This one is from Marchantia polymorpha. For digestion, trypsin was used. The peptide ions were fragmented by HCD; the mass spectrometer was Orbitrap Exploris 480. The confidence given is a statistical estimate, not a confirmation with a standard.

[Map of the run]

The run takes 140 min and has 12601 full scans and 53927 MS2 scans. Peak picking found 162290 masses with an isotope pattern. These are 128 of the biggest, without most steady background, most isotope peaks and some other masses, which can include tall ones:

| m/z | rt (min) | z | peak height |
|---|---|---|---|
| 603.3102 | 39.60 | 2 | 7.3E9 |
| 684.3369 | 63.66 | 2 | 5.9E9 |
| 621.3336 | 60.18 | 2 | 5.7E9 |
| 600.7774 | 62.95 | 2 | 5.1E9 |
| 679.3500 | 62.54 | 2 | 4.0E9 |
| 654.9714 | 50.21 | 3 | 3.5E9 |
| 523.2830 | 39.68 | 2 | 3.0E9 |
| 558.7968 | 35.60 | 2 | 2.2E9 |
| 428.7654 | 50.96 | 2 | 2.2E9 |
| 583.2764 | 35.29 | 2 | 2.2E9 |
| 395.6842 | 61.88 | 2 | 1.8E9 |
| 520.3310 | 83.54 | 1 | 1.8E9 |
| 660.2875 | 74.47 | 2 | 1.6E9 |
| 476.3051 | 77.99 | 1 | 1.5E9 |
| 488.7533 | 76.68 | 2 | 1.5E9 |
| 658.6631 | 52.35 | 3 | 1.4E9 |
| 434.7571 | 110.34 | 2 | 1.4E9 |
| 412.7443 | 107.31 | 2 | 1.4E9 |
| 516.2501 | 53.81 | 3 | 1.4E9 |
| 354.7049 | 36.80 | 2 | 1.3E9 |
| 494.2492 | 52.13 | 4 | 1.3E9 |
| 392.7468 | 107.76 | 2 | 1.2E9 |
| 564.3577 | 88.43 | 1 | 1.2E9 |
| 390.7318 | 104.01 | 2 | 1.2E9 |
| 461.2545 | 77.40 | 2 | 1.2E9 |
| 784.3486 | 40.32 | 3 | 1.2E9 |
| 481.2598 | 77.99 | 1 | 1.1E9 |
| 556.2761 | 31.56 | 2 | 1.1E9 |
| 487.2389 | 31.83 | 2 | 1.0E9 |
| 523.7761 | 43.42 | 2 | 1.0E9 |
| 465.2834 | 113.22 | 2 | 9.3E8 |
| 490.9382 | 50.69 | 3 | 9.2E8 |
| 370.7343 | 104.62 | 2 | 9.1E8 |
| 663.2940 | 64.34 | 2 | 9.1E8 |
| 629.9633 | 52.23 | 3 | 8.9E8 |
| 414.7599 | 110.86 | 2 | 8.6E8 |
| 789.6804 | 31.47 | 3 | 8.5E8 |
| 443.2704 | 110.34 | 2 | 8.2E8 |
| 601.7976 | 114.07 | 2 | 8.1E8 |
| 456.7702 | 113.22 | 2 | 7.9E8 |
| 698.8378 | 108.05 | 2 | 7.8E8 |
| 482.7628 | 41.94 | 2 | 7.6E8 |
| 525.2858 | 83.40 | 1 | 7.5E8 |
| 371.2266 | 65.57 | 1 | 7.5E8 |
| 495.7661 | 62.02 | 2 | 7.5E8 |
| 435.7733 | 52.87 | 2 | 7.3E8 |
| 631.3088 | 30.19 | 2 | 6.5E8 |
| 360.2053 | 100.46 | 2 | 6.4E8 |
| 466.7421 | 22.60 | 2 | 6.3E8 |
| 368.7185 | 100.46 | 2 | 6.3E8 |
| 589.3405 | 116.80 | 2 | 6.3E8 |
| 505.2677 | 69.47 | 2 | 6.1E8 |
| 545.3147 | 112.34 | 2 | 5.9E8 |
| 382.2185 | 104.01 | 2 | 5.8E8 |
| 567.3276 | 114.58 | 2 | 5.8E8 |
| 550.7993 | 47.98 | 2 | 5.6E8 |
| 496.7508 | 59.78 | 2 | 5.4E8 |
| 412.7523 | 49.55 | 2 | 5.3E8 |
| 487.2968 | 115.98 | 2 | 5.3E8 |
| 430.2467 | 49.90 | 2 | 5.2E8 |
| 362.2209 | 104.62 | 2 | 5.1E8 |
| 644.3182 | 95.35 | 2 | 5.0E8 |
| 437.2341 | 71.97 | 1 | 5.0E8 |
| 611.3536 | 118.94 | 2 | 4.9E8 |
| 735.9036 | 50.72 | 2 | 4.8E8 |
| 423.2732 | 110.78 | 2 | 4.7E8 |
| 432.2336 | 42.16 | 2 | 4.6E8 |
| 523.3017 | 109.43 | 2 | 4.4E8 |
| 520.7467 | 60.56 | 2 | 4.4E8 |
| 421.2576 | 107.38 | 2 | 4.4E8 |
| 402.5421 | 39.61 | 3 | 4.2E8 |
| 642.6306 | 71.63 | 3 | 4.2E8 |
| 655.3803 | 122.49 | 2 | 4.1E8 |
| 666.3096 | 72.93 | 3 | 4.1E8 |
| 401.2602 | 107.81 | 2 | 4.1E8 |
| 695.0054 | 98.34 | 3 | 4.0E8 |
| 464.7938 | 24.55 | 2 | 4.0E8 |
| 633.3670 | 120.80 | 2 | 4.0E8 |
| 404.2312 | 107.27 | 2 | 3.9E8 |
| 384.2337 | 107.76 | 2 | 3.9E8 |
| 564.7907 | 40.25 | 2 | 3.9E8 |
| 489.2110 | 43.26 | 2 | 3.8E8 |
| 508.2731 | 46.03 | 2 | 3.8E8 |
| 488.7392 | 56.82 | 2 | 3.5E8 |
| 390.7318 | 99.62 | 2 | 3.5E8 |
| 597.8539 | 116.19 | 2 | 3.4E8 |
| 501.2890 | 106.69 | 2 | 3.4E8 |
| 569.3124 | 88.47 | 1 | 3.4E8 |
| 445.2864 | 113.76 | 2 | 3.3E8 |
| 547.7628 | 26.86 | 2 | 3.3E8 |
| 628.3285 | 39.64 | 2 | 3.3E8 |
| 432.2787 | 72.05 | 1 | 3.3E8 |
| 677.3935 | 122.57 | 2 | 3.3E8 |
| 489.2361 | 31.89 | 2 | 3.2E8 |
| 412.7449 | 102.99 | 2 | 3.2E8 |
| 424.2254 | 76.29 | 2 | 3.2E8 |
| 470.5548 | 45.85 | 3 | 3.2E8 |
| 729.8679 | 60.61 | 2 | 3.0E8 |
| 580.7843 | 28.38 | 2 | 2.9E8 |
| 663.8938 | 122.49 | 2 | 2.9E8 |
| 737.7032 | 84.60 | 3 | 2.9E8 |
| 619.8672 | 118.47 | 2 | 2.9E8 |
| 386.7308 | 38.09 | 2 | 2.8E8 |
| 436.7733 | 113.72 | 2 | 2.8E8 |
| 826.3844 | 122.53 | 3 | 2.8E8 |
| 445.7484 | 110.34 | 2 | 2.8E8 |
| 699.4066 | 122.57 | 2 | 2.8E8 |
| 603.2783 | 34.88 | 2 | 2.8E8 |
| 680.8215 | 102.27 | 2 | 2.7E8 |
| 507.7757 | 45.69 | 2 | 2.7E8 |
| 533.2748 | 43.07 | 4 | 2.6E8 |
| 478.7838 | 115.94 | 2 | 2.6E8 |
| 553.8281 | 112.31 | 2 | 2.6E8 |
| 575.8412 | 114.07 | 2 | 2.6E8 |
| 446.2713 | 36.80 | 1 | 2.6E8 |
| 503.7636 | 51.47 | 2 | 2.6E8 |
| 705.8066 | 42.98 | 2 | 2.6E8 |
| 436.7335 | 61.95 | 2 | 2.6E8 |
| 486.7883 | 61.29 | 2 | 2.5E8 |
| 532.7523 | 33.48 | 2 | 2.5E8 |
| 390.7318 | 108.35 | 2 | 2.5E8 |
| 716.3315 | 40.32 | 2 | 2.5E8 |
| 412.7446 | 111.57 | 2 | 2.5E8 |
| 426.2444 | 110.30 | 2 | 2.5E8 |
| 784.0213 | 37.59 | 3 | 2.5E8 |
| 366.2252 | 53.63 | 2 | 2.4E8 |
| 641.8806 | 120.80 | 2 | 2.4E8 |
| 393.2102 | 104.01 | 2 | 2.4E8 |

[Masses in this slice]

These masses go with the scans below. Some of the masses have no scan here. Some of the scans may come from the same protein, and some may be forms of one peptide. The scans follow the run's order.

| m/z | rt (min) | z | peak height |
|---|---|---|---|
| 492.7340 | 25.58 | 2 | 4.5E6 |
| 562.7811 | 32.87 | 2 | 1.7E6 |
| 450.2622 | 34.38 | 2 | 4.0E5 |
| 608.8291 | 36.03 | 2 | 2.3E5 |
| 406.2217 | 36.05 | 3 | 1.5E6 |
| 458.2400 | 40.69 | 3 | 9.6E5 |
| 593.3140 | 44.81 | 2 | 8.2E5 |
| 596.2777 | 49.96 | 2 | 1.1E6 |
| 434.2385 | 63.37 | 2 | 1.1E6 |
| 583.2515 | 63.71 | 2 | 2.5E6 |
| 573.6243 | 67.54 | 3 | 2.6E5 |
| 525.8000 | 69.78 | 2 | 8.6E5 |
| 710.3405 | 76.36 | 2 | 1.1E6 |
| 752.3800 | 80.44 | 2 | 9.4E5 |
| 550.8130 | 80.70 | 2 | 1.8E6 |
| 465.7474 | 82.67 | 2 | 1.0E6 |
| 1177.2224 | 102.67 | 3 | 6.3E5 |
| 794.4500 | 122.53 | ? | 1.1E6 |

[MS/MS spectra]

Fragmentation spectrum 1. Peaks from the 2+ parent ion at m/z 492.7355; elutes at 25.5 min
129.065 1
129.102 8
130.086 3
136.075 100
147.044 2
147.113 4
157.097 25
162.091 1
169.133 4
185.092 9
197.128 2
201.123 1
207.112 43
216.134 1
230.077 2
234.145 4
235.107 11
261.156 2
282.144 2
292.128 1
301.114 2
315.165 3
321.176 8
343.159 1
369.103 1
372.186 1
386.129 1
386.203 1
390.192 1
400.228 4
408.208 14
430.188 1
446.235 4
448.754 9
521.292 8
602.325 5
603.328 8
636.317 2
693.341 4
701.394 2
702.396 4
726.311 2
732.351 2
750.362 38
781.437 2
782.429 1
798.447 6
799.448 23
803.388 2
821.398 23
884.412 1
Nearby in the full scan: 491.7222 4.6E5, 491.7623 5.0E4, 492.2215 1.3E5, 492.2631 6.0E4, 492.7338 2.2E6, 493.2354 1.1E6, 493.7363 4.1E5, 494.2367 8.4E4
Proposed peptide: YAGGDISSSK - near certain
Labelled peaks:
129.065 1 AG internal
129.102 8 y1-H2O
130.086 3 y1-NH3
136.075 100 imm Y
147.044 2 unknown
147.113 4 y1
157.097 25 unknown
162.091 1 unknown
169.133 4 unknown
185.092 9 unknown
197.128 2 unknown
201.123 1 IS internal
207.112 43 a2
216.134 1 y2-H2O
230.077 2 GGD internal
234.145 4 y2
235.107 11 b2
261.156 2 unknown
282.144 2 unknown
292.128 1 b3
301.114 2 AGGD internal
315.165 3 unknown
321.176 8 y3
343.159 1 GGDI internal
369.103 1 unknown
372.186 1 unknown
386.129 1 unknown
386.203 1 unknown
390.192 1 unknown
400.228 4 unknown
408.208 14 y4
430.188 1 unknown
446.235 4 unknown
448.754 9 unknown
521.292 8 y5
602.325 5 unknown
603.328 8 unknown
636.317 2 y6
693.341 4 y7
701.394 2 unknown
702.396 4 unknown
726.311 2 unknown
732.351 2 y8-H2O
750.362 38 y8
781.437 2 unknown
782.429 1 unknown
798.447 6 unknown
799.448 23 unknown
803.388 2 y9-H2O
821.398 23 y9
884.412 1 unknown
Probable co-eluting peptide: SPPVGVGQGGK [z=2] - b2 (185.09), y3 (261.16), b3 (282.14), y5 (446.24), y7 (602.33), y8 (701.39), y9 (798.45)

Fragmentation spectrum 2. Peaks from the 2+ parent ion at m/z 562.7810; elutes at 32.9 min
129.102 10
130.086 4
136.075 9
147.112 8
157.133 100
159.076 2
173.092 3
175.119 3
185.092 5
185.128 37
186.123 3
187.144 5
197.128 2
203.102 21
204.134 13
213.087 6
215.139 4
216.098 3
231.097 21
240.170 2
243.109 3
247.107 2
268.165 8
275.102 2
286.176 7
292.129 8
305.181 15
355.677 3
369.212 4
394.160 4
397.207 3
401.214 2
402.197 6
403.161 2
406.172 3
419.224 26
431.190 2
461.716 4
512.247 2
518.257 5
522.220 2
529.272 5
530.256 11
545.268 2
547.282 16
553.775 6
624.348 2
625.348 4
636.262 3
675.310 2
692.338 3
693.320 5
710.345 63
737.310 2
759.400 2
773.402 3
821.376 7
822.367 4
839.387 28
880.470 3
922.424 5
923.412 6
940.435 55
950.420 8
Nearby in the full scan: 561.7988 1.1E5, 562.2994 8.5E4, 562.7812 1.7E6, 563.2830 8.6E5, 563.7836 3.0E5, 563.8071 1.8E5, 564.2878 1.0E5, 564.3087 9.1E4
Proposed peptide: ALTEYQNTGK - near certain
Labelled peaks:
129.102 10 y1-H2O
130.086 4 y1-NH3
136.075 9 imm Y
147.112 8 y1
157.133 100 a2
159.076 2 TG internal
173.092 3 unknown
175.119 3 unknown
185.092 5 unknown
185.128 37 b2
186.123 3 y2-H2O
187.144 5 LT-CO internal
197.128 2 LT-H2O internal
203.102 21 TE-CO internal
204.134 13 y2
213.087 6 TE-H2O internal
215.139 4 LT internal
216.098 3 NT internal
231.097 21 TE internal
240.170 2 unknown
243.109 3 QN internal
247.107 2 unknown
268.165 8 b3-H2O
275.102 2 unknown
286.176 7 b3
292.129 8 YQ internal
305.181 15 y3
355.677 3 y6^2+
369.212 4 unknown
394.160 4 TEY internal
397.207 3 b4-H2O
401.214 2 y4-H2O
402.197 6 y4-NH3
403.161 2 unknown
406.172 3 YQN internal
419.224 26 y4
431.190 2 unknown
461.716 4 y8-H2O^2+
512.247 2 unknown
518.257 5 y9-H2O^2+
522.220 2 TEYQ internal
529.272 5 y5-H2O
530.256 11 y5-NH3
545.268 2 unknown
547.282 16 y5
553.775 6 precursor-H2O^2+
624.348 2 unknown
625.348 4 unknown
636.262 3 unknown
675.310 2 unknown
692.338 3 y6-H2O
693.320 5 y6-NH3
710.345 63 y6
737.310 2 unknown
759.400 2 unknown
773.402 3 unknown
821.376 7 y7-H2O
822.367 4 y7-NH3
839.387 28 y7
880.470 3 unknown
922.424 5 y8-H2O
923.412 6 y8-NH3
940.435 55 y8
950.420 8 unknown

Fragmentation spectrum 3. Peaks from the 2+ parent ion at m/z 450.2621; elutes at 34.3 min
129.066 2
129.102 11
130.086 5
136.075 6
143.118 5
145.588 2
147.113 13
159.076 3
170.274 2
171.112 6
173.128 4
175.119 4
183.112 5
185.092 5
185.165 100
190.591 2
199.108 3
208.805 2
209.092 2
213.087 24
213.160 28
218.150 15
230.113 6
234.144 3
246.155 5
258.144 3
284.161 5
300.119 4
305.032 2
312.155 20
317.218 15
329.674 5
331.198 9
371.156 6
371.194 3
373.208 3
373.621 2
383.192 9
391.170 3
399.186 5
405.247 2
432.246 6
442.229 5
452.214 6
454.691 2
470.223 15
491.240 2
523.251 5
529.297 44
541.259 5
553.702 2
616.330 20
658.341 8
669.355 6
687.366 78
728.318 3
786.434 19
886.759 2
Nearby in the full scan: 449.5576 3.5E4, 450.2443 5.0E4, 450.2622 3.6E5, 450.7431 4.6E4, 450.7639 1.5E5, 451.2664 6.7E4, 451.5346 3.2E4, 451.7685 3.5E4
Proposed peptide: IVASPDVAK - near certain
Labelled peaks:
129.066 2 unknown
129.102 11 y1-H2O
130.086 5 y1-NH3
136.075 6 unknown
143.118 5 VA-CO internal
145.588 2 unknown
147.113 13 y1
159.076 3 AS internal
170.274 2 unknown
171.112 6 VA internal
173.128 4 unknown
175.119 4 unknown
183.112 5 unknown
185.092 5 SP internal
185.165 100 a2
190.591 2 unknown
199.108 3 unknown
208.805 2 unknown
209.092 2 unknown
213.087 24 PD internal
213.160 28 b2
218.150 15 y2
230.113 6 unknown
234.144 3 unknown
246.155 5 unknown
258.144 3 VAS internal
284.161 5 unknown
300.119 4 SPD internal
305.032 2 unknown
312.155 20 PDV internal
317.218 15 y3
329.674 5 unknown
331.198 9 unknown
371.156 6 ASPD internal
371.194 3 unknown
373.208 3 unknown
373.621 2 unknown
383.192 9 PDVA internal
391.170 3 unknown
399.186 5 SPDV internal
405.247 2 unknown
432.246 6 y4
442.229 5 unknown
452.214 6 unknown
454.691 2 unknown
470.223 15 unknown
491.240 2 unknown
523.251 5 unknown
529.297 44 y5
541.259 5 unknown
553.702 2 unknown
616.330 20 y6
658.341 8 unknown
669.355 6 y7-H2O
687.366 78 y7
728.318 3 unknown
786.434 19 y8
886.759 2 unknown

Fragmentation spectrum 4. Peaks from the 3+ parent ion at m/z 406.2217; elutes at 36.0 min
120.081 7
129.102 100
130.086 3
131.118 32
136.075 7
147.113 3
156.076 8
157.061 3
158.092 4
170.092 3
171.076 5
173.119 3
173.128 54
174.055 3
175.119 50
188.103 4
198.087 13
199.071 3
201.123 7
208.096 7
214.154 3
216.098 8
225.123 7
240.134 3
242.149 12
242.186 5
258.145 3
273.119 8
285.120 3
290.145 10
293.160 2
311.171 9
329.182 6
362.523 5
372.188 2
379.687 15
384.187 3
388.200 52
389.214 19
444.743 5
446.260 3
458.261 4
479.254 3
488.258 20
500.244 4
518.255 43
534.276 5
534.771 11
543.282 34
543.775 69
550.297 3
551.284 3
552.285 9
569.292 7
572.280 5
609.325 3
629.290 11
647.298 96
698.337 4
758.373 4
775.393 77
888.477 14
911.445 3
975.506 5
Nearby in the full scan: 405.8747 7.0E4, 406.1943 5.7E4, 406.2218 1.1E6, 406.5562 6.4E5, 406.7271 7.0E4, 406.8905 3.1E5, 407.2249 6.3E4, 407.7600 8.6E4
Proposed peptide: IQSIKEEVDR - near certain
Labelled peaks:
120.081 7 unknown
129.102 100 unknown
130.086 3 unknown
131.118 32 unknown
136.075 7 unknown
147.113 3 unknown
156.076 8 unknown
157.061 3 unknown
158.092 4 y1-NH3
170.092 3 unknown
171.076 5 unknown
173.119 3 unknown
173.128 54 SI-CO internal
174.055 3 unknown
175.119 50 y1
188.103 4 QS-CO internal
198.087 13 QS-H2O internal
199.071 3 unknown
201.123 7 SI internal
208.096 7 unknown
214.154 3 a2
216.098 8 QS internal
225.123 7 b2-NH3
240.134 3 KE-H2O internal
242.149 12 b2
242.186 5 IK internal
258.145 3 KE internal
273.119 8 y2-NH3
285.120 3 unknown
290.145 10 y2
293.160 2 unknown
311.171 9 b3-H2O
329.182 6 b3
362.523 5 unknown
372.188 2 y3-NH3
379.687 15 y6-NH3^2+
384.187 3 unknown
388.200 52 y6^2+
389.214 19 y3
444.743 5 y7^2+
446.260 3 unknown
458.261 4 SIKE internal
479.254 3 y8-H2O^2+
488.258 20 y8^2+
500.244 4 y4-H2O
518.255 43 y4
534.276 5 unknown
534.771 11 unknown
543.282 34 y9-H2O^2+
543.775 69 y9-NH3^2+
550.297 3 unknown
551.284 3 unknown
552.285 9 y9^2+
569.292 7 unknown
572.280 5 unknown
609.325 3 unknown
629.290 11 y5-H2O
647.298 96 y5
698.337 4 unknown
758.373 4 y6-NH3
775.393 77 y6
888.477 14 y7
911.445 3 unknown
975.506 5 y8

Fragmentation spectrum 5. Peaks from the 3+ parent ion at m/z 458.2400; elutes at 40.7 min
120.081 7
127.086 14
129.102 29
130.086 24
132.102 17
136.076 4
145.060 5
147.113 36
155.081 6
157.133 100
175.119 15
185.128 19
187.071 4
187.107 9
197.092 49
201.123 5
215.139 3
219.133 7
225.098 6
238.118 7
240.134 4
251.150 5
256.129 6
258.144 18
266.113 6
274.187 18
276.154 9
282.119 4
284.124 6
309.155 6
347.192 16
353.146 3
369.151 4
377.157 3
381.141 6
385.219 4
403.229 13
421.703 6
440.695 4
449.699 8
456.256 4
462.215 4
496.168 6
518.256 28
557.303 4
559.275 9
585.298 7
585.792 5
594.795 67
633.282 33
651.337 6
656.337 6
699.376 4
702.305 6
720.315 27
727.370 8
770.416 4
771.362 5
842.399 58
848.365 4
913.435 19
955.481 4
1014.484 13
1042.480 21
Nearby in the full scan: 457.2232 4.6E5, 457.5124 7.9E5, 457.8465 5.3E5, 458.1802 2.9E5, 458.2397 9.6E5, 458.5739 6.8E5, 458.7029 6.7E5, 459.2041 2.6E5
Proposed peptide: AIALRDEAADAEK - near certain
Labelled peaks:
120.081 7 unknown
127.086 14 unknown
129.102 29 y1-H2O
130.086 24 y1-NH3
132.102 17 unknown
136.076 4 unknown
145.060 5 unknown
147.113 36 y1
155.081 6 unknown
157.133 100 a2
175.119 15 unknown
185.128 19 b2
187.071 4 unknown
187.107 9 unknown
197.092 49 unknown
201.123 5 unknown
215.139 3 unknown
219.133 7 unknown
225.098 6 unknown
238.118 7 unknown
240.134 4 unknown
251.150 5 unknown
256.129 6 unknown
258.144 18 y2-H2O
266.113 6 unknown
274.187 18 unknown
276.154 9 y2
282.119 4 unknown
284.124 6 unknown
309.155 6 unknown
347.192 16 y3
353.146 3 unknown
369.151 4 unknown
377.157 3 unknown
381.141 6 unknown
385.219 4 b7^2+
403.229 13 unknown
421.703 6 unknown
440.695 4 unknown
449.699 8 unknown
456.256 4 b9^2+
462.215 4 y4
496.168 6 unknown
518.256 28 unknown
557.303 4 unknown
559.275 9 y10^2+
585.298 7 unknown
585.792 5 y11-H2O^2+
594.795 67 y11^2+
633.282 33 unknown
651.337 6 y12^2+
656.337 6 unknown
699.376 4 unknown
702.305 6 unknown
720.315 27 unknown
727.370 8 unknown
770.416 4 unknown
771.362 5 unknown
842.399 58 unknown
848.365 4 y8
913.435 19 unknown
955.481 4 unknown
1014.484 13 unknown
1042.480 21 unknown

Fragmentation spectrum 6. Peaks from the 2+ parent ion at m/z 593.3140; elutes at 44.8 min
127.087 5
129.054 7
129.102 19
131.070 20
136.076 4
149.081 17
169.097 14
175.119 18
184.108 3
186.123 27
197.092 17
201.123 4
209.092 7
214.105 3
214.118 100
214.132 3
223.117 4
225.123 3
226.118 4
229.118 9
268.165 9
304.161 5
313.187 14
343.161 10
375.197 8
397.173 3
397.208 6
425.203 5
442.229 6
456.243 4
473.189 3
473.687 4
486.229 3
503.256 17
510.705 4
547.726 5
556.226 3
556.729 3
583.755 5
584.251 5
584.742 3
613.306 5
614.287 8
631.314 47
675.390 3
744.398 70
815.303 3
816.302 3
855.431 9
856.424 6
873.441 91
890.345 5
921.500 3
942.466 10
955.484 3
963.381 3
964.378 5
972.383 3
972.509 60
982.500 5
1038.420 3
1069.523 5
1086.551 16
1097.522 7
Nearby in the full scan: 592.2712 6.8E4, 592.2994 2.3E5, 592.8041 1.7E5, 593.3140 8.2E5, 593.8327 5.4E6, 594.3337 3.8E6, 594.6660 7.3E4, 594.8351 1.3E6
Proposed peptide: VNVEIQQAER - near certain
Labelled peaks:
127.087 5 unknown
129.054 7 unknown
129.102 19 unknown
131.070 20 unknown
136.076 4 unknown
149.081 17 unknown
169.097 14 unknown
175.119 18 y1
184.108 3 unknown
186.123 27 a2
197.092 17 b2-NH3
201.123 4 VE-CO internal
209.092 7 unknown
214.105 3 unknown
214.118 100 b2
214.132 3 unknown
223.117 4 unknown
225.123 3 unknown
226.118 4 unknown
229.118 9 VE internal
268.165 9 unknown
304.161 5 y2
313.187 14 b3
343.161 10 NVE internal
375.197 8 y3
397.173 3 unknown
397.208 6 unknown
425.203 5 b4-NH3
442.229 6 b4
456.243 4 NVEI internal
473.189 3 unknown
473.687 4 unknown
486.229 3 y4-NH3
503.256 17 y4
510.705 4 unknown
547.726 5 unknown
556.226 3 unknown
556.729 3 unknown
583.755 5 unknown
584.251 5 unknown
584.742 3 unknown
613.306 5 y5-H2O
614.287 8 y5-NH3
631.314 47 y5
675.390 3 unknown
744.398 70 y6
815.303 3 unknown
816.302 3 unknown
855.431 9 y7-H2O
856.424 6 unknown
873.441 91 y7
890.345 5 unknown
921.500 3 unknown
942.466 10 unknown
955.484 3 y8-NH3
963.381 3 unknown
964.378 5 unknown
972.383 3 unknown
972.509 60 y8
982.500 5 unknown
1038.420 3 unknown
1069.523 5 y9-NH3
1086.551 16 y9
1097.522 7 unknown

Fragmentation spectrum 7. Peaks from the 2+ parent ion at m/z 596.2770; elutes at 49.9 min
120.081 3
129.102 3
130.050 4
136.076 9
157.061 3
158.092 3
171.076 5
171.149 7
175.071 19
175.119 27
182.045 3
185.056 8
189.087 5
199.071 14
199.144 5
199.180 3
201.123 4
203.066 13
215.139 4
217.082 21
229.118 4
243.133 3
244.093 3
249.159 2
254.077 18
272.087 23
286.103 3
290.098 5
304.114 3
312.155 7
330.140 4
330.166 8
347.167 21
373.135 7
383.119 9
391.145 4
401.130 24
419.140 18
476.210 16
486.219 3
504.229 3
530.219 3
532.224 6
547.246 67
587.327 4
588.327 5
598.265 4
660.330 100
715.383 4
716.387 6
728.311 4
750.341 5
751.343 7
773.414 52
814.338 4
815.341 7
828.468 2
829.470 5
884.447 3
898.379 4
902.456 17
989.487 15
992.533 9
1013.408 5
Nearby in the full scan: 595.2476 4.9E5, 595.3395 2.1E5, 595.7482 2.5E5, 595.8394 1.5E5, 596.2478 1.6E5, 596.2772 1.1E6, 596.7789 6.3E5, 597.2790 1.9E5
Proposed peptide: DSSEIIAEGDR - near certain
Labelled peaks:
120.081 3 unknown
129.102 3 unknown
130.050 4 unknown
136.076 9 unknown
157.061 3 unknown
158.092 3 y1-NH3
171.076 5 unknown
171.149 7 unknown
175.071 19 a2
175.119 27 y1
182.045 3 unknown
185.056 8 b2-H2O
189.087 5 SE-CO internal
199.071 14 SE-H2O internal
199.144 5 unknown
199.180 3 unknown
201.123 4 unknown
203.066 13 b2
215.139 4 EI-CO internal
217.082 21 SE internal
229.118 4 unknown
243.133 3 EI internal
244.093 3 unknown
249.159 2 unknown
254.077 18 unknown
272.087 23 b3-H2O
286.103 3 SSE-H2O internal
290.098 5 b3
304.114 3 SSE internal
312.155 7 SEI-H2O internal
330.140 4 y3-NH3
330.166 8 SEI internal
347.167 21 y3
373.135 7 AEGD internal
383.119 9 unknown
391.145 4 a4
401.130 24 b4-H2O
419.140 18 b4
476.210 16 y4
486.219 3 unknown
504.229 3 a5
530.219 3 y5-NH3
532.224 6 b5
547.246 67 y5
587.327 4 unknown
588.327 5 unknown
598.265 4 unknown
660.330 100 y6
715.383 4 unknown
716.387 6 unknown
728.311 4 unknown
750.341 5 unknown
751.343 7 unknown
773.414 52 y7
814.338 4 unknown
815.341 7 unknown
828.468 2 unknown
829.470 5 unknown
884.447 3 y8-H2O
898.379 4 unknown
902.456 17 y8
989.487 15 y9
992.533 9 unknown
1013.408 5 unknown

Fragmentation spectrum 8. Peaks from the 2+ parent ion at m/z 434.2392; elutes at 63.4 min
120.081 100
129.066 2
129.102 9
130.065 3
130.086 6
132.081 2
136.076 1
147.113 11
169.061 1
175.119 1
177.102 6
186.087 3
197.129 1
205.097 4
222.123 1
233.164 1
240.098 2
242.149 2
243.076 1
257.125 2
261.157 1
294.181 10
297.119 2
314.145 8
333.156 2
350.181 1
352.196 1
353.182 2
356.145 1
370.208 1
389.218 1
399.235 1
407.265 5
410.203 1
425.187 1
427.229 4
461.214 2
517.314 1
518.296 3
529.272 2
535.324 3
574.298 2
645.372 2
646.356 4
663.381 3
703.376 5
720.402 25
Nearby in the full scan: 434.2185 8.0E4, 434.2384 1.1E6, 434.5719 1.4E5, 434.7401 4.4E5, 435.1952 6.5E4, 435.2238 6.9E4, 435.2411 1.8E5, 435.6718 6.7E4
Proposed peptide: FGQQLFK - near certain
Labelled peaks:
120.081 100 imm F
129.066 2 unknown
129.102 9 y1-H2O
130.065 3 unknown
130.086 6 y1-NH3
132.081 2 unknown
136.076 1 unknown
147.113 11 y1
169.061 1 unknown
175.119 1 unknown
177.102 6 a2
186.087 3 GQ internal
197.129 1 unknown
205.097 4 b2
222.123 1 unknown
233.164 1 unknown
240.098 2 unknown
242.149 2 QL internal
243.076 1 unknown
257.125 2 QQ internal
261.157 1 unknown
294.181 10 y2
297.119 2 unknown
314.145 8 GQQ internal
333.156 2 b3
350.181 1 unknown
352.196 1 unknown
353.182 2 unknown
356.145 1 unknown
370.208 1 QQL internal
389.218 1 QLF internal
399.235 1 unknown
407.265 5 y3
410.203 1 unknown
425.187 1 unknown
427.229 4 GQQL internal
461.214 2 b4
517.314 1 y4-H2O
518.296 3 y4-NH3
529.272 2 unknown
535.324 3 y4
574.298 2 b5
645.372 2 unknown
646.356 4 y5-NH3
663.381 3 y5
703.376 5 y6-NH3
720.402 25 y6

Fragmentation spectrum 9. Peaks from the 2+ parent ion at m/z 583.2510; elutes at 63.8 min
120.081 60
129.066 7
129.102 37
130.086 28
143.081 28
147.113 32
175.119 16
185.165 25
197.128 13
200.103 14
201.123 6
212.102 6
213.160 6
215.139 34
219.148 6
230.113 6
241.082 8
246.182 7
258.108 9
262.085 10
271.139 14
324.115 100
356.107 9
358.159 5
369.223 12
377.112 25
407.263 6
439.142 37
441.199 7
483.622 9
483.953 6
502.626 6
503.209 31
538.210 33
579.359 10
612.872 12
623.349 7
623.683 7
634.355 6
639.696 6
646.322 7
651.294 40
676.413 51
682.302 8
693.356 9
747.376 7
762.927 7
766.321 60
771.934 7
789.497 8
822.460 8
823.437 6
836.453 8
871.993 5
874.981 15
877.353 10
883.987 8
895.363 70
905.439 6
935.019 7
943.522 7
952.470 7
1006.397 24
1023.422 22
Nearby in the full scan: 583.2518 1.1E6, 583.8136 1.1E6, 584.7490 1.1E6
Proposed peptide: AAQEDLVDC[Methylthio]R - near certain
Labelled peaks:
120.081 60 unknown
129.066 7 unknown
129.102 37 unknown
130.086 28 unknown
143.081 28 b2
147.113 32 unknown
175.119 16 y1
185.165 25 LV-CO internal
197.128 13 unknown
200.103 14 AQ internal
201.123 6 unknown
212.102 6 unknown
213.160 6 LV internal
215.139 34 unknown
219.148 6 unknown
230.113 6 QE-CO internal
241.082 8 unknown
246.182 7 unknown
258.108 9 QE internal
262.085 10 unknown
271.139 14 b3
324.115 100 y2
356.107 9 unknown
358.159 5 EDL internal
369.223 12 unknown
377.112 25 unknown
407.263 6 unknown
439.142 37 y3
441.199 7 unknown
483.622 9 unknown
483.953 6 unknown
502.626 6 unknown
503.209 31 y8-H2O^2+
538.210 33 y4
579.359 10 unknown
612.872 12 unknown
623.349 7 unknown
623.683 7 unknown
634.355 6 unknown
639.696 6 unknown
646.322 7 unknown
651.294 40 y5
676.413 51 unknown
682.302 8 unknown
693.356 9 unknown
747.376 7 unknown
762.927 7 unknown
766.321 60 y6
771.934 7 unknown
789.497 8 unknown
822.460 8 unknown
823.437 6 unknown
836.453 8 unknown
871.993 5 unknown
874.981 15 unknown
877.353 10 y7-H2O
883.987 8 unknown
895.363 70 y7
905.439 6 unknown
935.019 7 unknown
943.522 7 unknown
952.470 7 unknown
1006.397 24 y8-NH3
1023.422 22 y8

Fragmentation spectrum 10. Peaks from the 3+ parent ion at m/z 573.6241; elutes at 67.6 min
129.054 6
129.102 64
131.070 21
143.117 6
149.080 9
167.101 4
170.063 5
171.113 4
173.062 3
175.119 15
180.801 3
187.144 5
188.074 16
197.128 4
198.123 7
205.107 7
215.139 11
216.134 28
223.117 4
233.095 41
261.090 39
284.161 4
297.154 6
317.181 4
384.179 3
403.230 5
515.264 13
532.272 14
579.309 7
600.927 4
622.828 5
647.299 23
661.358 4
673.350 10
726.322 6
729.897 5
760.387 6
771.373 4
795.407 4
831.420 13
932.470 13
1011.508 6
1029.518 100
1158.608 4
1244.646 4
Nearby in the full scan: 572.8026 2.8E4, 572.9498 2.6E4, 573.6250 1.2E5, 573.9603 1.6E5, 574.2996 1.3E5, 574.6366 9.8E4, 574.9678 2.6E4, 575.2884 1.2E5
Proposed peptide: MEITSKPTALDEIDR - near certain
Labelled peaks:
129.054 6 unknown
129.102 64 unknown
131.070 21 unknown
143.117 6 unknown
149.080 9 unknown
167.101 4 unknown
170.063 5 unknown
171.113 4 unknown
173.062 3 unknown
175.119 15 y1
180.801 3 unknown
187.144 5 IT-CO internal
188.074 16 unknown
197.128 4 IT-H2O internal
198.123 7 SK-H2O internal
205.107 7 unknown
215.139 11 IT internal
216.134 28 SK internal
223.117 4 unknown
233.095 41 a2
261.090 39 b2
284.161 4 unknown
297.154 6 unknown
317.181 4 TSK internal
384.179 3 unknown
403.230 5 y3
515.264 13 y9^2+
532.272 14 y4
579.309 7 y10^2+
600.927 4 unknown
622.828 5 y11^2+
647.299 23 y5
661.358 4 unknown
673.350 10 y12^2+
726.322 6 unknown
729.897 5 y13^2+
760.387 6 y6
771.373 4 unknown
795.407 4 unknown
831.420 13 y7
932.470 13 y8
1011.508 6 y9-H2O
1029.518 100 y9
1158.608 4 unknown
1244.646 4 y11

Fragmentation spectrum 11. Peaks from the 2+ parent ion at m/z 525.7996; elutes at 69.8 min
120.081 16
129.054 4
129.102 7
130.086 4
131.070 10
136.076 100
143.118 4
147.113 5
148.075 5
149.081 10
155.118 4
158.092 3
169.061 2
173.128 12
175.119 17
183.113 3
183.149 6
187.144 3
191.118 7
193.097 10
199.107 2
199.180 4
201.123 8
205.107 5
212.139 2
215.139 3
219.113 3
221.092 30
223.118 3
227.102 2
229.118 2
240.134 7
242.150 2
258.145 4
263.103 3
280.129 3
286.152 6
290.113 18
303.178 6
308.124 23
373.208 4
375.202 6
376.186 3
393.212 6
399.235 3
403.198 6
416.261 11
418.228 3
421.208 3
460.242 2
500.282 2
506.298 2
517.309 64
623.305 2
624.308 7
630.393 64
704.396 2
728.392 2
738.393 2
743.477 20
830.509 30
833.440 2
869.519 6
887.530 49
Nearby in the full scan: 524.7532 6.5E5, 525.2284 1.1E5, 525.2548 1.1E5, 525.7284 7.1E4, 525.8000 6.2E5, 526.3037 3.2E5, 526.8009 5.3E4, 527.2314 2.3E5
Proposed peptide: YGSLITLQR - near certain
Labelled peaks:
120.081 16 unknown
129.054 4 unknown
129.102 7 unknown
130.086 4 unknown
131.070 10 unknown
136.076 100 imm Y
143.118 4 unknown
147.113 5 unknown
148.075 5 unknown
149.081 10 unknown
155.118 4 unknown
158.092 3 y1-NH3
169.061 2 unknown
173.128 12 SL-CO internal
175.119 17 y1
183.113 3 SL-H2O internal
183.149 6 unknown
187.144 3 IT-CO internal
191.118 7 unknown
193.097 10 a2
199.107 2 unknown
199.180 4 unknown
201.123 8 SL internal
205.107 5 unknown
212.139 2 unknown
215.139 3 IT internal
219.113 3 unknown
221.092 30 b2
223.118 3 unknown
227.102 2 unknown
229.118 2 unknown
240.134 7 GSL-H2O internal
242.150 2 LQ internal
258.145 4 GSL internal
263.103 3 unknown
280.129 3 a3
286.152 6 y2-NH3
290.113 18 b3-H2O
303.178 6 y2
308.124 23 b3
373.208 4 unknown
375.202 6 unknown
376.186 3 unknown
393.212 6 a4
399.235 3 y3-NH3
403.198 6 b4-H2O
416.261 11 y3
418.228 3 unknown
421.208 3 b4
460.242 2 unknown
500.282 2 y4-NH3
506.298 2 unknown
517.309 64 y4
623.305 2 unknown
624.308 7 unknown
630.393 64 y5
704.396 2 unknown
728.392 2 unknown
738.393 2 unknown
743.477 20 y6
830.509 30 y7
833.440 2 unknown
869.519 6 y8-H2O
887.530 49 y8

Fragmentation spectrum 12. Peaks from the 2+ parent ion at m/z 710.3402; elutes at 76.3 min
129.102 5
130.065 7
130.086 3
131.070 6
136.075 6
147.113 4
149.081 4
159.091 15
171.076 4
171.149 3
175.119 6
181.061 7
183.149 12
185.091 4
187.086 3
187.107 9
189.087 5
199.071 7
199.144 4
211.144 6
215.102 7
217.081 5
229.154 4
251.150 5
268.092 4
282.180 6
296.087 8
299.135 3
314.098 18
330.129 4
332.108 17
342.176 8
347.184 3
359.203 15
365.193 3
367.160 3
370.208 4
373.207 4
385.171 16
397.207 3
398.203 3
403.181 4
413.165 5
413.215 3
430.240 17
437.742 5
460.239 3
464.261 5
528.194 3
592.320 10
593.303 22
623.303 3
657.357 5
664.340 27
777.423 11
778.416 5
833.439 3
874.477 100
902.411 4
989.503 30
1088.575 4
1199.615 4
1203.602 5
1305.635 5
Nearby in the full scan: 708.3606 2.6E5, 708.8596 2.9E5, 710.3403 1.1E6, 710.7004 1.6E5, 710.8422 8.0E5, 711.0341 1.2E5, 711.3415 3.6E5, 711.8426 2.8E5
Proposed peptide: ESDVDPLAYAPSR - near certain
Labelled peaks:
129.102 5 unknown
130.065 7 unknown
130.086 3 unknown
131.070 6 unknown
136.075 6 imm Y
147.113 4 unknown
149.081 4 unknown
159.091 15 unknown
171.076 4 unknown
171.149 3 unknown
175.119 6 y1
181.061 7 unknown
183.149 12 PL-CO internal
185.091 4 PS internal
187.086 3 unknown
187.107 9 DV-CO internal
189.087 5 a2
199.071 7 b2-H2O
199.144 4 unknown
211.144 6 PL internal
215.102 7 DV internal
217.081 5 b2
229.154 4 unknown
251.150 5 unknown
268.092 4 unknown
282.180 6 PLA internal
296.087 8 unknown
299.135 3 unknown
314.098 18 b3-H2O
330.129 4 DVD internal
332.108 17 b3
342.176 8 y3-NH3
347.184 3 unknown
359.203 15 y3
365.193 3 unknown
367.160 3 unknown
370.208 4 unknown
373.207 4 unknown
385.171 16 unknown
397.207 3 DPLA internal
398.203 3 unknown
403.181 4 unknown
413.165 5 b4-H2O
413.215 3 y4-NH3
430.240 17 y4
437.742 5 y8^2+
460.239 3 unknown
464.261 5 unknown
528.194 3 b5-H2O
592.320 10 unknown
593.303 22 y5
623.303 3 unknown
657.357 5 unknown
664.340 27 y6
777.423 11 y7
778.416 5 unknown
833.439 3 unknown
874.477 100 y8
902.411 4 unknown
989.503 30 y9
1088.575 4 y10
1199.615 4 unknown
1203.602 5 y11
1305.635 5 unknown

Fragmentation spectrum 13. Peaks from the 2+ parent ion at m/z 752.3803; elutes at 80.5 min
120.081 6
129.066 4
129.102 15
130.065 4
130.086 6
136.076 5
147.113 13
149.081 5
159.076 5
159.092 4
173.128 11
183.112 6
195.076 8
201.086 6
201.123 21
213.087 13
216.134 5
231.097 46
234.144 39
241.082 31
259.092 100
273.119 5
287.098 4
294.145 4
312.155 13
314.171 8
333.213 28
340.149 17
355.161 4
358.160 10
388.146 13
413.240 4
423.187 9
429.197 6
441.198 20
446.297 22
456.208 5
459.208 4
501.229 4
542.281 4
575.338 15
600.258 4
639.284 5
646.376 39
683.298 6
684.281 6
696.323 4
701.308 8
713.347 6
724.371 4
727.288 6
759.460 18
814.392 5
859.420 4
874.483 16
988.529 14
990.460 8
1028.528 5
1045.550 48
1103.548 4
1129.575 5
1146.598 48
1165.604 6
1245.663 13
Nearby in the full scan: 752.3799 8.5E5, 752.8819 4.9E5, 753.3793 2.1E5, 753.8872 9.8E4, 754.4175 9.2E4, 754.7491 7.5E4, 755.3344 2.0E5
Proposed peptide: EEVTGNDIAEIVSK - near certain
Labelled peaks:
120.081 6 unknown
129.066 4 unknown
129.102 15 y1-H2O
130.065 4 unknown
130.086 6 y1-NH3
136.076 5 unknown
147.113 13 y1
149.081 5 unknown
159.076 5 TG internal
159.092 4 unknown
173.128 11 VT-CO internal
183.112 6 VT-H2O internal
195.076 8 unknown
201.086 6 AE internal
201.123 21 VT internal
213.087 13 unknown
216.134 5 y2-H2O
231.097 46 a2
234.144 39 y2
241.082 31 b2-H2O
259.092 100 b2
273.119 5 TGN internal
287.098 4 GND internal
294.145 4 unknown
312.155 13 unknown
314.171 8 IAE internal
333.213 28 y3
340.149 17 b3-H2O
355.161 4 unknown
358.160 10 b3
388.146 13 TGND internal
413.240 4 AEIV internal
423.187 9 unknown
429.197 6 DIAE internal
441.198 20 b4-H2O
446.297 22 y4
456.208 5 unknown
459.208 4 b4
501.229 4 unknown
542.281 4 unknown
575.338 15 y5
600.258 4 unknown
639.284 5 unknown
646.376 39 y6
683.298 6 unknown
684.281 6 unknown
696.323 4 unknown
701.308 8 unknown
713.347 6 unknown
724.371 4 unknown
727.288 6 b7-H2O
759.460 18 y7
814.392 5 unknown
859.420 4 unknown
874.483 16 y8
988.529 14 y9
990.460 8 unknown
1028.528 5 y10-NH3
1045.550 48 y10
1103.548 4 unknown
1129.575 5 y11-NH3
1146.598 48 y11
1165.604 6 unknown
1245.663 13 y12

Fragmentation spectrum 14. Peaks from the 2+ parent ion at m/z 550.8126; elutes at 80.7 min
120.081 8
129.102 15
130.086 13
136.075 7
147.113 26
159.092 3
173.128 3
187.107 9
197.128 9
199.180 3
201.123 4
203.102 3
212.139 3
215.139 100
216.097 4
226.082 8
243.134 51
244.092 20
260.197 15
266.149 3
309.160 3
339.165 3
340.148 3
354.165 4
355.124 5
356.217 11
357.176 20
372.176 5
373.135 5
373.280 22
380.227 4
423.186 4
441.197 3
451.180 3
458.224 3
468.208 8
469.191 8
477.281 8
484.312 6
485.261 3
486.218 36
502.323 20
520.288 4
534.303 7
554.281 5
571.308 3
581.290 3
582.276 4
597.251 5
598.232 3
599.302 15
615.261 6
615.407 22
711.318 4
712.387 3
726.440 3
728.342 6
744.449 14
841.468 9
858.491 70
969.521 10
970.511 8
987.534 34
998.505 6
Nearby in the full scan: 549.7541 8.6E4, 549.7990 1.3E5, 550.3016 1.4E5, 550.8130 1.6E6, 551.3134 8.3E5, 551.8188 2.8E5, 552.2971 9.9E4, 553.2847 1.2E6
Proposed peptide: LENELELLK - near certain
Labelled peaks:
120.081 8 unknown
129.102 15 y1-H2O
130.086 13 y1-NH3
136.075 7 unknown
147.113 26 y1
159.092 3 unknown
173.128 3 unknown
187.107 9 unknown
197.128 9 unknown
199.180 3 unknown
201.123 4 unknown
203.102 3 unknown
212.139 3 unknown
215.139 100 a2
216.097 4 EN-CO internal
226.082 8 EN-H2O internal
243.134 51 b2
244.092 20 EN internal
260.197 15 y2
266.149 3 unknown
309.160 3 unknown
339.165 3 b3-H2O
340.148 3 b3-NH3
354.165 4 ELE-H2O internal
355.124 5 ENE-H2O internal
356.217 11 LEL internal
357.176 20 b3
372.176 5 ELE internal
373.135 5 ENE internal
373.280 22 y3
380.227 4 unknown
423.186 4 unknown
441.197 3 unknown
451.180 3 unknown
458.224 3 a4
468.208 8 b4-H2O
469.191 8 b4-NH3
477.281 8 unknown
484.312 6 y4-H2O
485.261 3 y8-H2O^2+
486.218 36 b4
502.323 20 y4
520.288 4 unknown
534.303 7 unknown
554.281 5 unknown
571.308 3 a5
581.290 3 b5-H2O
582.276 4 b5-NH3
597.251 5 unknown
598.232 3 unknown
599.302 15 b5
615.261 6 unknown
615.407 22 y5
711.318 4 b6-NH3
712.387 3 unknown
726.440 3 y6-H2O
728.342 6 b6
744.449 14 y6
841.468 9 y7-NH3
858.491 70 y7
969.521 10 y8-H2O
970.511 8 y8-NH3
987.534 34 y8
998.505 6 unknown

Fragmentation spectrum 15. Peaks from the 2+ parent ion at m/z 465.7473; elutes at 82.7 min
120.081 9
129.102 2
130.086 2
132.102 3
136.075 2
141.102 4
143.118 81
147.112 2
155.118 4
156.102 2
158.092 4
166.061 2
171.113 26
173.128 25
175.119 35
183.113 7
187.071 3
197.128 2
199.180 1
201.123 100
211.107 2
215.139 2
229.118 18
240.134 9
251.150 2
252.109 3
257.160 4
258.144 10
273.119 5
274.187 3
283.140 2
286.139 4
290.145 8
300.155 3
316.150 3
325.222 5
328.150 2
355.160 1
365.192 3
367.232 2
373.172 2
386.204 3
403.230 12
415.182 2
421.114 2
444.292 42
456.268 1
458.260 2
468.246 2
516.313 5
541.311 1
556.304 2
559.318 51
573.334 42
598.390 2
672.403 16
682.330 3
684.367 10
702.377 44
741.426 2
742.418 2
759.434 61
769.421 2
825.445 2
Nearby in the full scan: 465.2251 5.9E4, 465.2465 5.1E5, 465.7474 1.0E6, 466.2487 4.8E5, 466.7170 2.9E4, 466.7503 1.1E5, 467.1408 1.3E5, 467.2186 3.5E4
Proposed peptide: DLEGLIDR - near certain
Labelled peaks:
120.081 9 unknown
129.102 2 unknown
130.086 2 unknown
132.102 3 unknown
136.075 2 unknown
141.102 4 unknown
143.118 81 unknown
147.112 2 unknown
155.118 4 unknown
156.102 2 unknown
158.092 4 y1-NH3
166.061 2 unknown
171.113 26 unknown
173.128 25 unknown
175.119 35 y1
183.113 7 unknown
187.071 3 EG internal
197.128 2 unknown
199.180 1 unknown
201.123 100 a2
211.107 2 b2-H2O
215.139 2 unknown
229.118 18 b2
240.134 9 unknown
251.150 2 unknown
252.109 3 unknown
257.160 4 unknown
258.144 10 unknown
273.119 5 y2-NH3
274.187 3 unknown
283.140 2 unknown
286.139 4 unknown
290.145 8 y2
300.155 3 LEG internal
316.150 3 unknown
325.222 5 unknown
328.150 2 unknown
355.160 1 unknown
365.192 3 unknown
367.232 2 unknown
373.172 2 unknown
386.204 3 y3-NH3
403.230 12 y3
415.182 2 b4
421.114 2 unknown
444.292 42 unknown
456.268 1 unknown
458.260 2 unknown
468.246 2 unknown
516.313 5 y4
541.311 1 unknown
556.304 2 y5-NH3
559.318 51 unknown
573.334 42 y5
598.390 2 unknown
672.403 16 unknown
682.330 3 unknown
684.367 10 y6-H2O
702.377 44 y6
741.426 2 unknown
742.418 2 unknown
759.434 61 unknown
769.421 2 unknown
825.445 2 unknown
Probable co-eluting peptide: GLSLDGLVR [z=2] - b2 (171.11), b3 (258.14), y2 (274.19), y4 (444.29), y5 (559.32), y6 (672.40), y7 (759.43)

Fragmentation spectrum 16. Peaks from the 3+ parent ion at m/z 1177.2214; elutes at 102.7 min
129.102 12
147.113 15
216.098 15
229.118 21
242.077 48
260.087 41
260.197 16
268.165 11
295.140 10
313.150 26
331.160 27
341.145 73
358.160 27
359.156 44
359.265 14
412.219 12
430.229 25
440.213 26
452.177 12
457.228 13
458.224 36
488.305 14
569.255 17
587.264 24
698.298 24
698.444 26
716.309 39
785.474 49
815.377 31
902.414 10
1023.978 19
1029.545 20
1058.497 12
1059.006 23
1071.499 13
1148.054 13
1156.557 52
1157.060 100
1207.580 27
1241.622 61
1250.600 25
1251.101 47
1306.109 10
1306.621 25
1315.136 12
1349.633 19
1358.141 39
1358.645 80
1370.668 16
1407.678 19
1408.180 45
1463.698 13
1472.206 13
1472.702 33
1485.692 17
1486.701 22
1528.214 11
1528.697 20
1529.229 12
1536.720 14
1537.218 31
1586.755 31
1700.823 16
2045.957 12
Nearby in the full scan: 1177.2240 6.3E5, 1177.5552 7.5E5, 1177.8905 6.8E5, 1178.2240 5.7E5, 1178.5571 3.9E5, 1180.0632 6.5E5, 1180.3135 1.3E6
Proposed peptide: N[Deamidated]GSVVEEVSQSTPVASQESKDEPDEDSPLEVLK - near certain
Labelled peaks:
129.102 12 y1-H2O
147.113 15 y1
216.098 15 SQ internal
229.118 21 VE internal
242.077 48 b3-H2O
260.087 41 b3
260.197 16 y2
268.165 11 PVA internal
295.140 10 unknown
313.150 26 unknown
331.160 27 a4
341.145 73 b4-H2O
358.160 27 VEE internal
359.156 44 b4
359.265 14 y3
412.219 12 unknown
430.229 25 a5
440.213 26 b5-H2O
452.177 12 unknown
457.228 13 VVEE internal
458.224 36 b5
488.305 14 y4
569.255 17 b6-H2O
587.264 24 b6
698.298 24 b7-H2O
698.444 26 y6
716.309 39 b7
785.474 49 y7
815.377 31 b8
902.414 10 b9
1023.978 19 unknown
1029.545 20 y9
1058.497 12 y19^2+
1059.006 23 y19^2+ isotope
1071.499 13 b21-H2O^2+
1148.054 13 y21-NH3^2+
1156.557 52 y21^2+
1157.060 100 y21^2+ isotope
1207.580 27 unknown
1241.622 61 y11
1250.600 25 y23^2+
1251.101 47 y23^2+ isotope
1306.109 10 y24-NH3^2+
1306.621 25 y24-NH3^2+ isotope
1315.136 12 unknown
1349.633 19 y25-NH3^2+
1358.141 39 y25^2+
1358.645 80 y25^2+ isotope
1370.668 16 y12
1407.678 19 y26^2+
1408.180 45 y26^2+ isotope
1463.698 13 y27-NH3^2+
1472.206 13 y27^2+
1472.702 33 y27^2+ isotope
1485.692 17 b15
1486.701 22 b15 isotope
1528.214 11 y28-NH3^2+
1528.697 20 unknown
1529.229 12 unknown
1536.720 14 y28^2+
1537.218 31 y28^2+ isotope
1586.755 31 unknown
1700.823 16 unknown
2045.957 12 unknown

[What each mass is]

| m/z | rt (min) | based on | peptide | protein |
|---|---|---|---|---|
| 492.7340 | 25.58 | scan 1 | YAGGDISSSK | RCK N-terminal domain-containing protein (A0A2R6WVD4) |
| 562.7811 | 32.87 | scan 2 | ALTEYQNTGK | Clp R domain-containing protein (A0A176WPN8) |
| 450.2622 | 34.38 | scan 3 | IVASPDVAK | Clp R domain-containing protein (A0A176WPN8) |
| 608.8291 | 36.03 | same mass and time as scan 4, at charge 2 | IQSIKEEVDR | Clp R domain-containing protein (A0A176WPN8) |
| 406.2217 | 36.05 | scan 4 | IQSIKEEVDR | Clp R domain-containing protein (A0A176WPN8) |
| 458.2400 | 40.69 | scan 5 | AIALRDEAADAEK | RCK N-terminal domain-containing protein (A0A2R6WVD4) |
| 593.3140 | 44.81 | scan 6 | VNVEIQQAER | Clp R domain-containing protein (A0A176WPN8) |
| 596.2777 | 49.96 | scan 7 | DSSEIIAEGDR | RCK N-terminal domain-containing protein (A0A2R6WVD4) |
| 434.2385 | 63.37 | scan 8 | FGQQLFK | Clp R domain-containing protein (A0A176WPN8) |
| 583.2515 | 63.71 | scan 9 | AAQEDLVDC[Methylthio]R | RCK N-terminal domain-containing protein (A0A2R6WVD4) |
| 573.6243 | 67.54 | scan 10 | MEITSKPTALDEIDR | Clp R domain-containing protein (A0A176WPN8) |
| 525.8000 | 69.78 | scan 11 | YGSLITLQR | Clp R domain-containing protein (A0A176WPN8) |
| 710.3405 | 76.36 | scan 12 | ESDVDPLAYAPSR | Clp R domain-containing protein (A0A176WPN8) |
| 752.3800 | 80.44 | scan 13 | EEVTGNDIAEIVSK | Clp R domain-containing protein (A0A176WPN8) |
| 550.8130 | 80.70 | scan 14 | LENELELLK | Clp R domain-containing protein (A0A176WPN8) |
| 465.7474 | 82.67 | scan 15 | DLEGLIDR | Clp R domain-containing protein (A0A176WPN8) |
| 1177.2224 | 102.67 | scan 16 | N[Deamidated]GSVVEEVSQSTPVASQESKDEPDEDSPLEVLK | RCK N-terminal domain-containing protein (A0A2R6WVD4) |
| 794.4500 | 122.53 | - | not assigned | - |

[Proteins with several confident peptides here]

- Scans 1, 5, 7, 9 and 16: 5 peptides of RCK N-terminal domain-containing protein (MARPO_0055s0072, A0A2R6WVD4). These scans cover residues 175-228, 233-242 and 259-271 of its 1321 residues.
- Scans 2, 3, 4, 6, 8, 10, 11, 12, 13, 14 and 15: 11 peptides of Clp R domain-containing protein (AXG93_2528s1600, A0A176WPN8). These scans cover residues 120-128, 192-199, 227-233, 509-523, 550-558, 578-597, 609-617, 625-634, 639-652 and 994-1006 of its 1006 residues.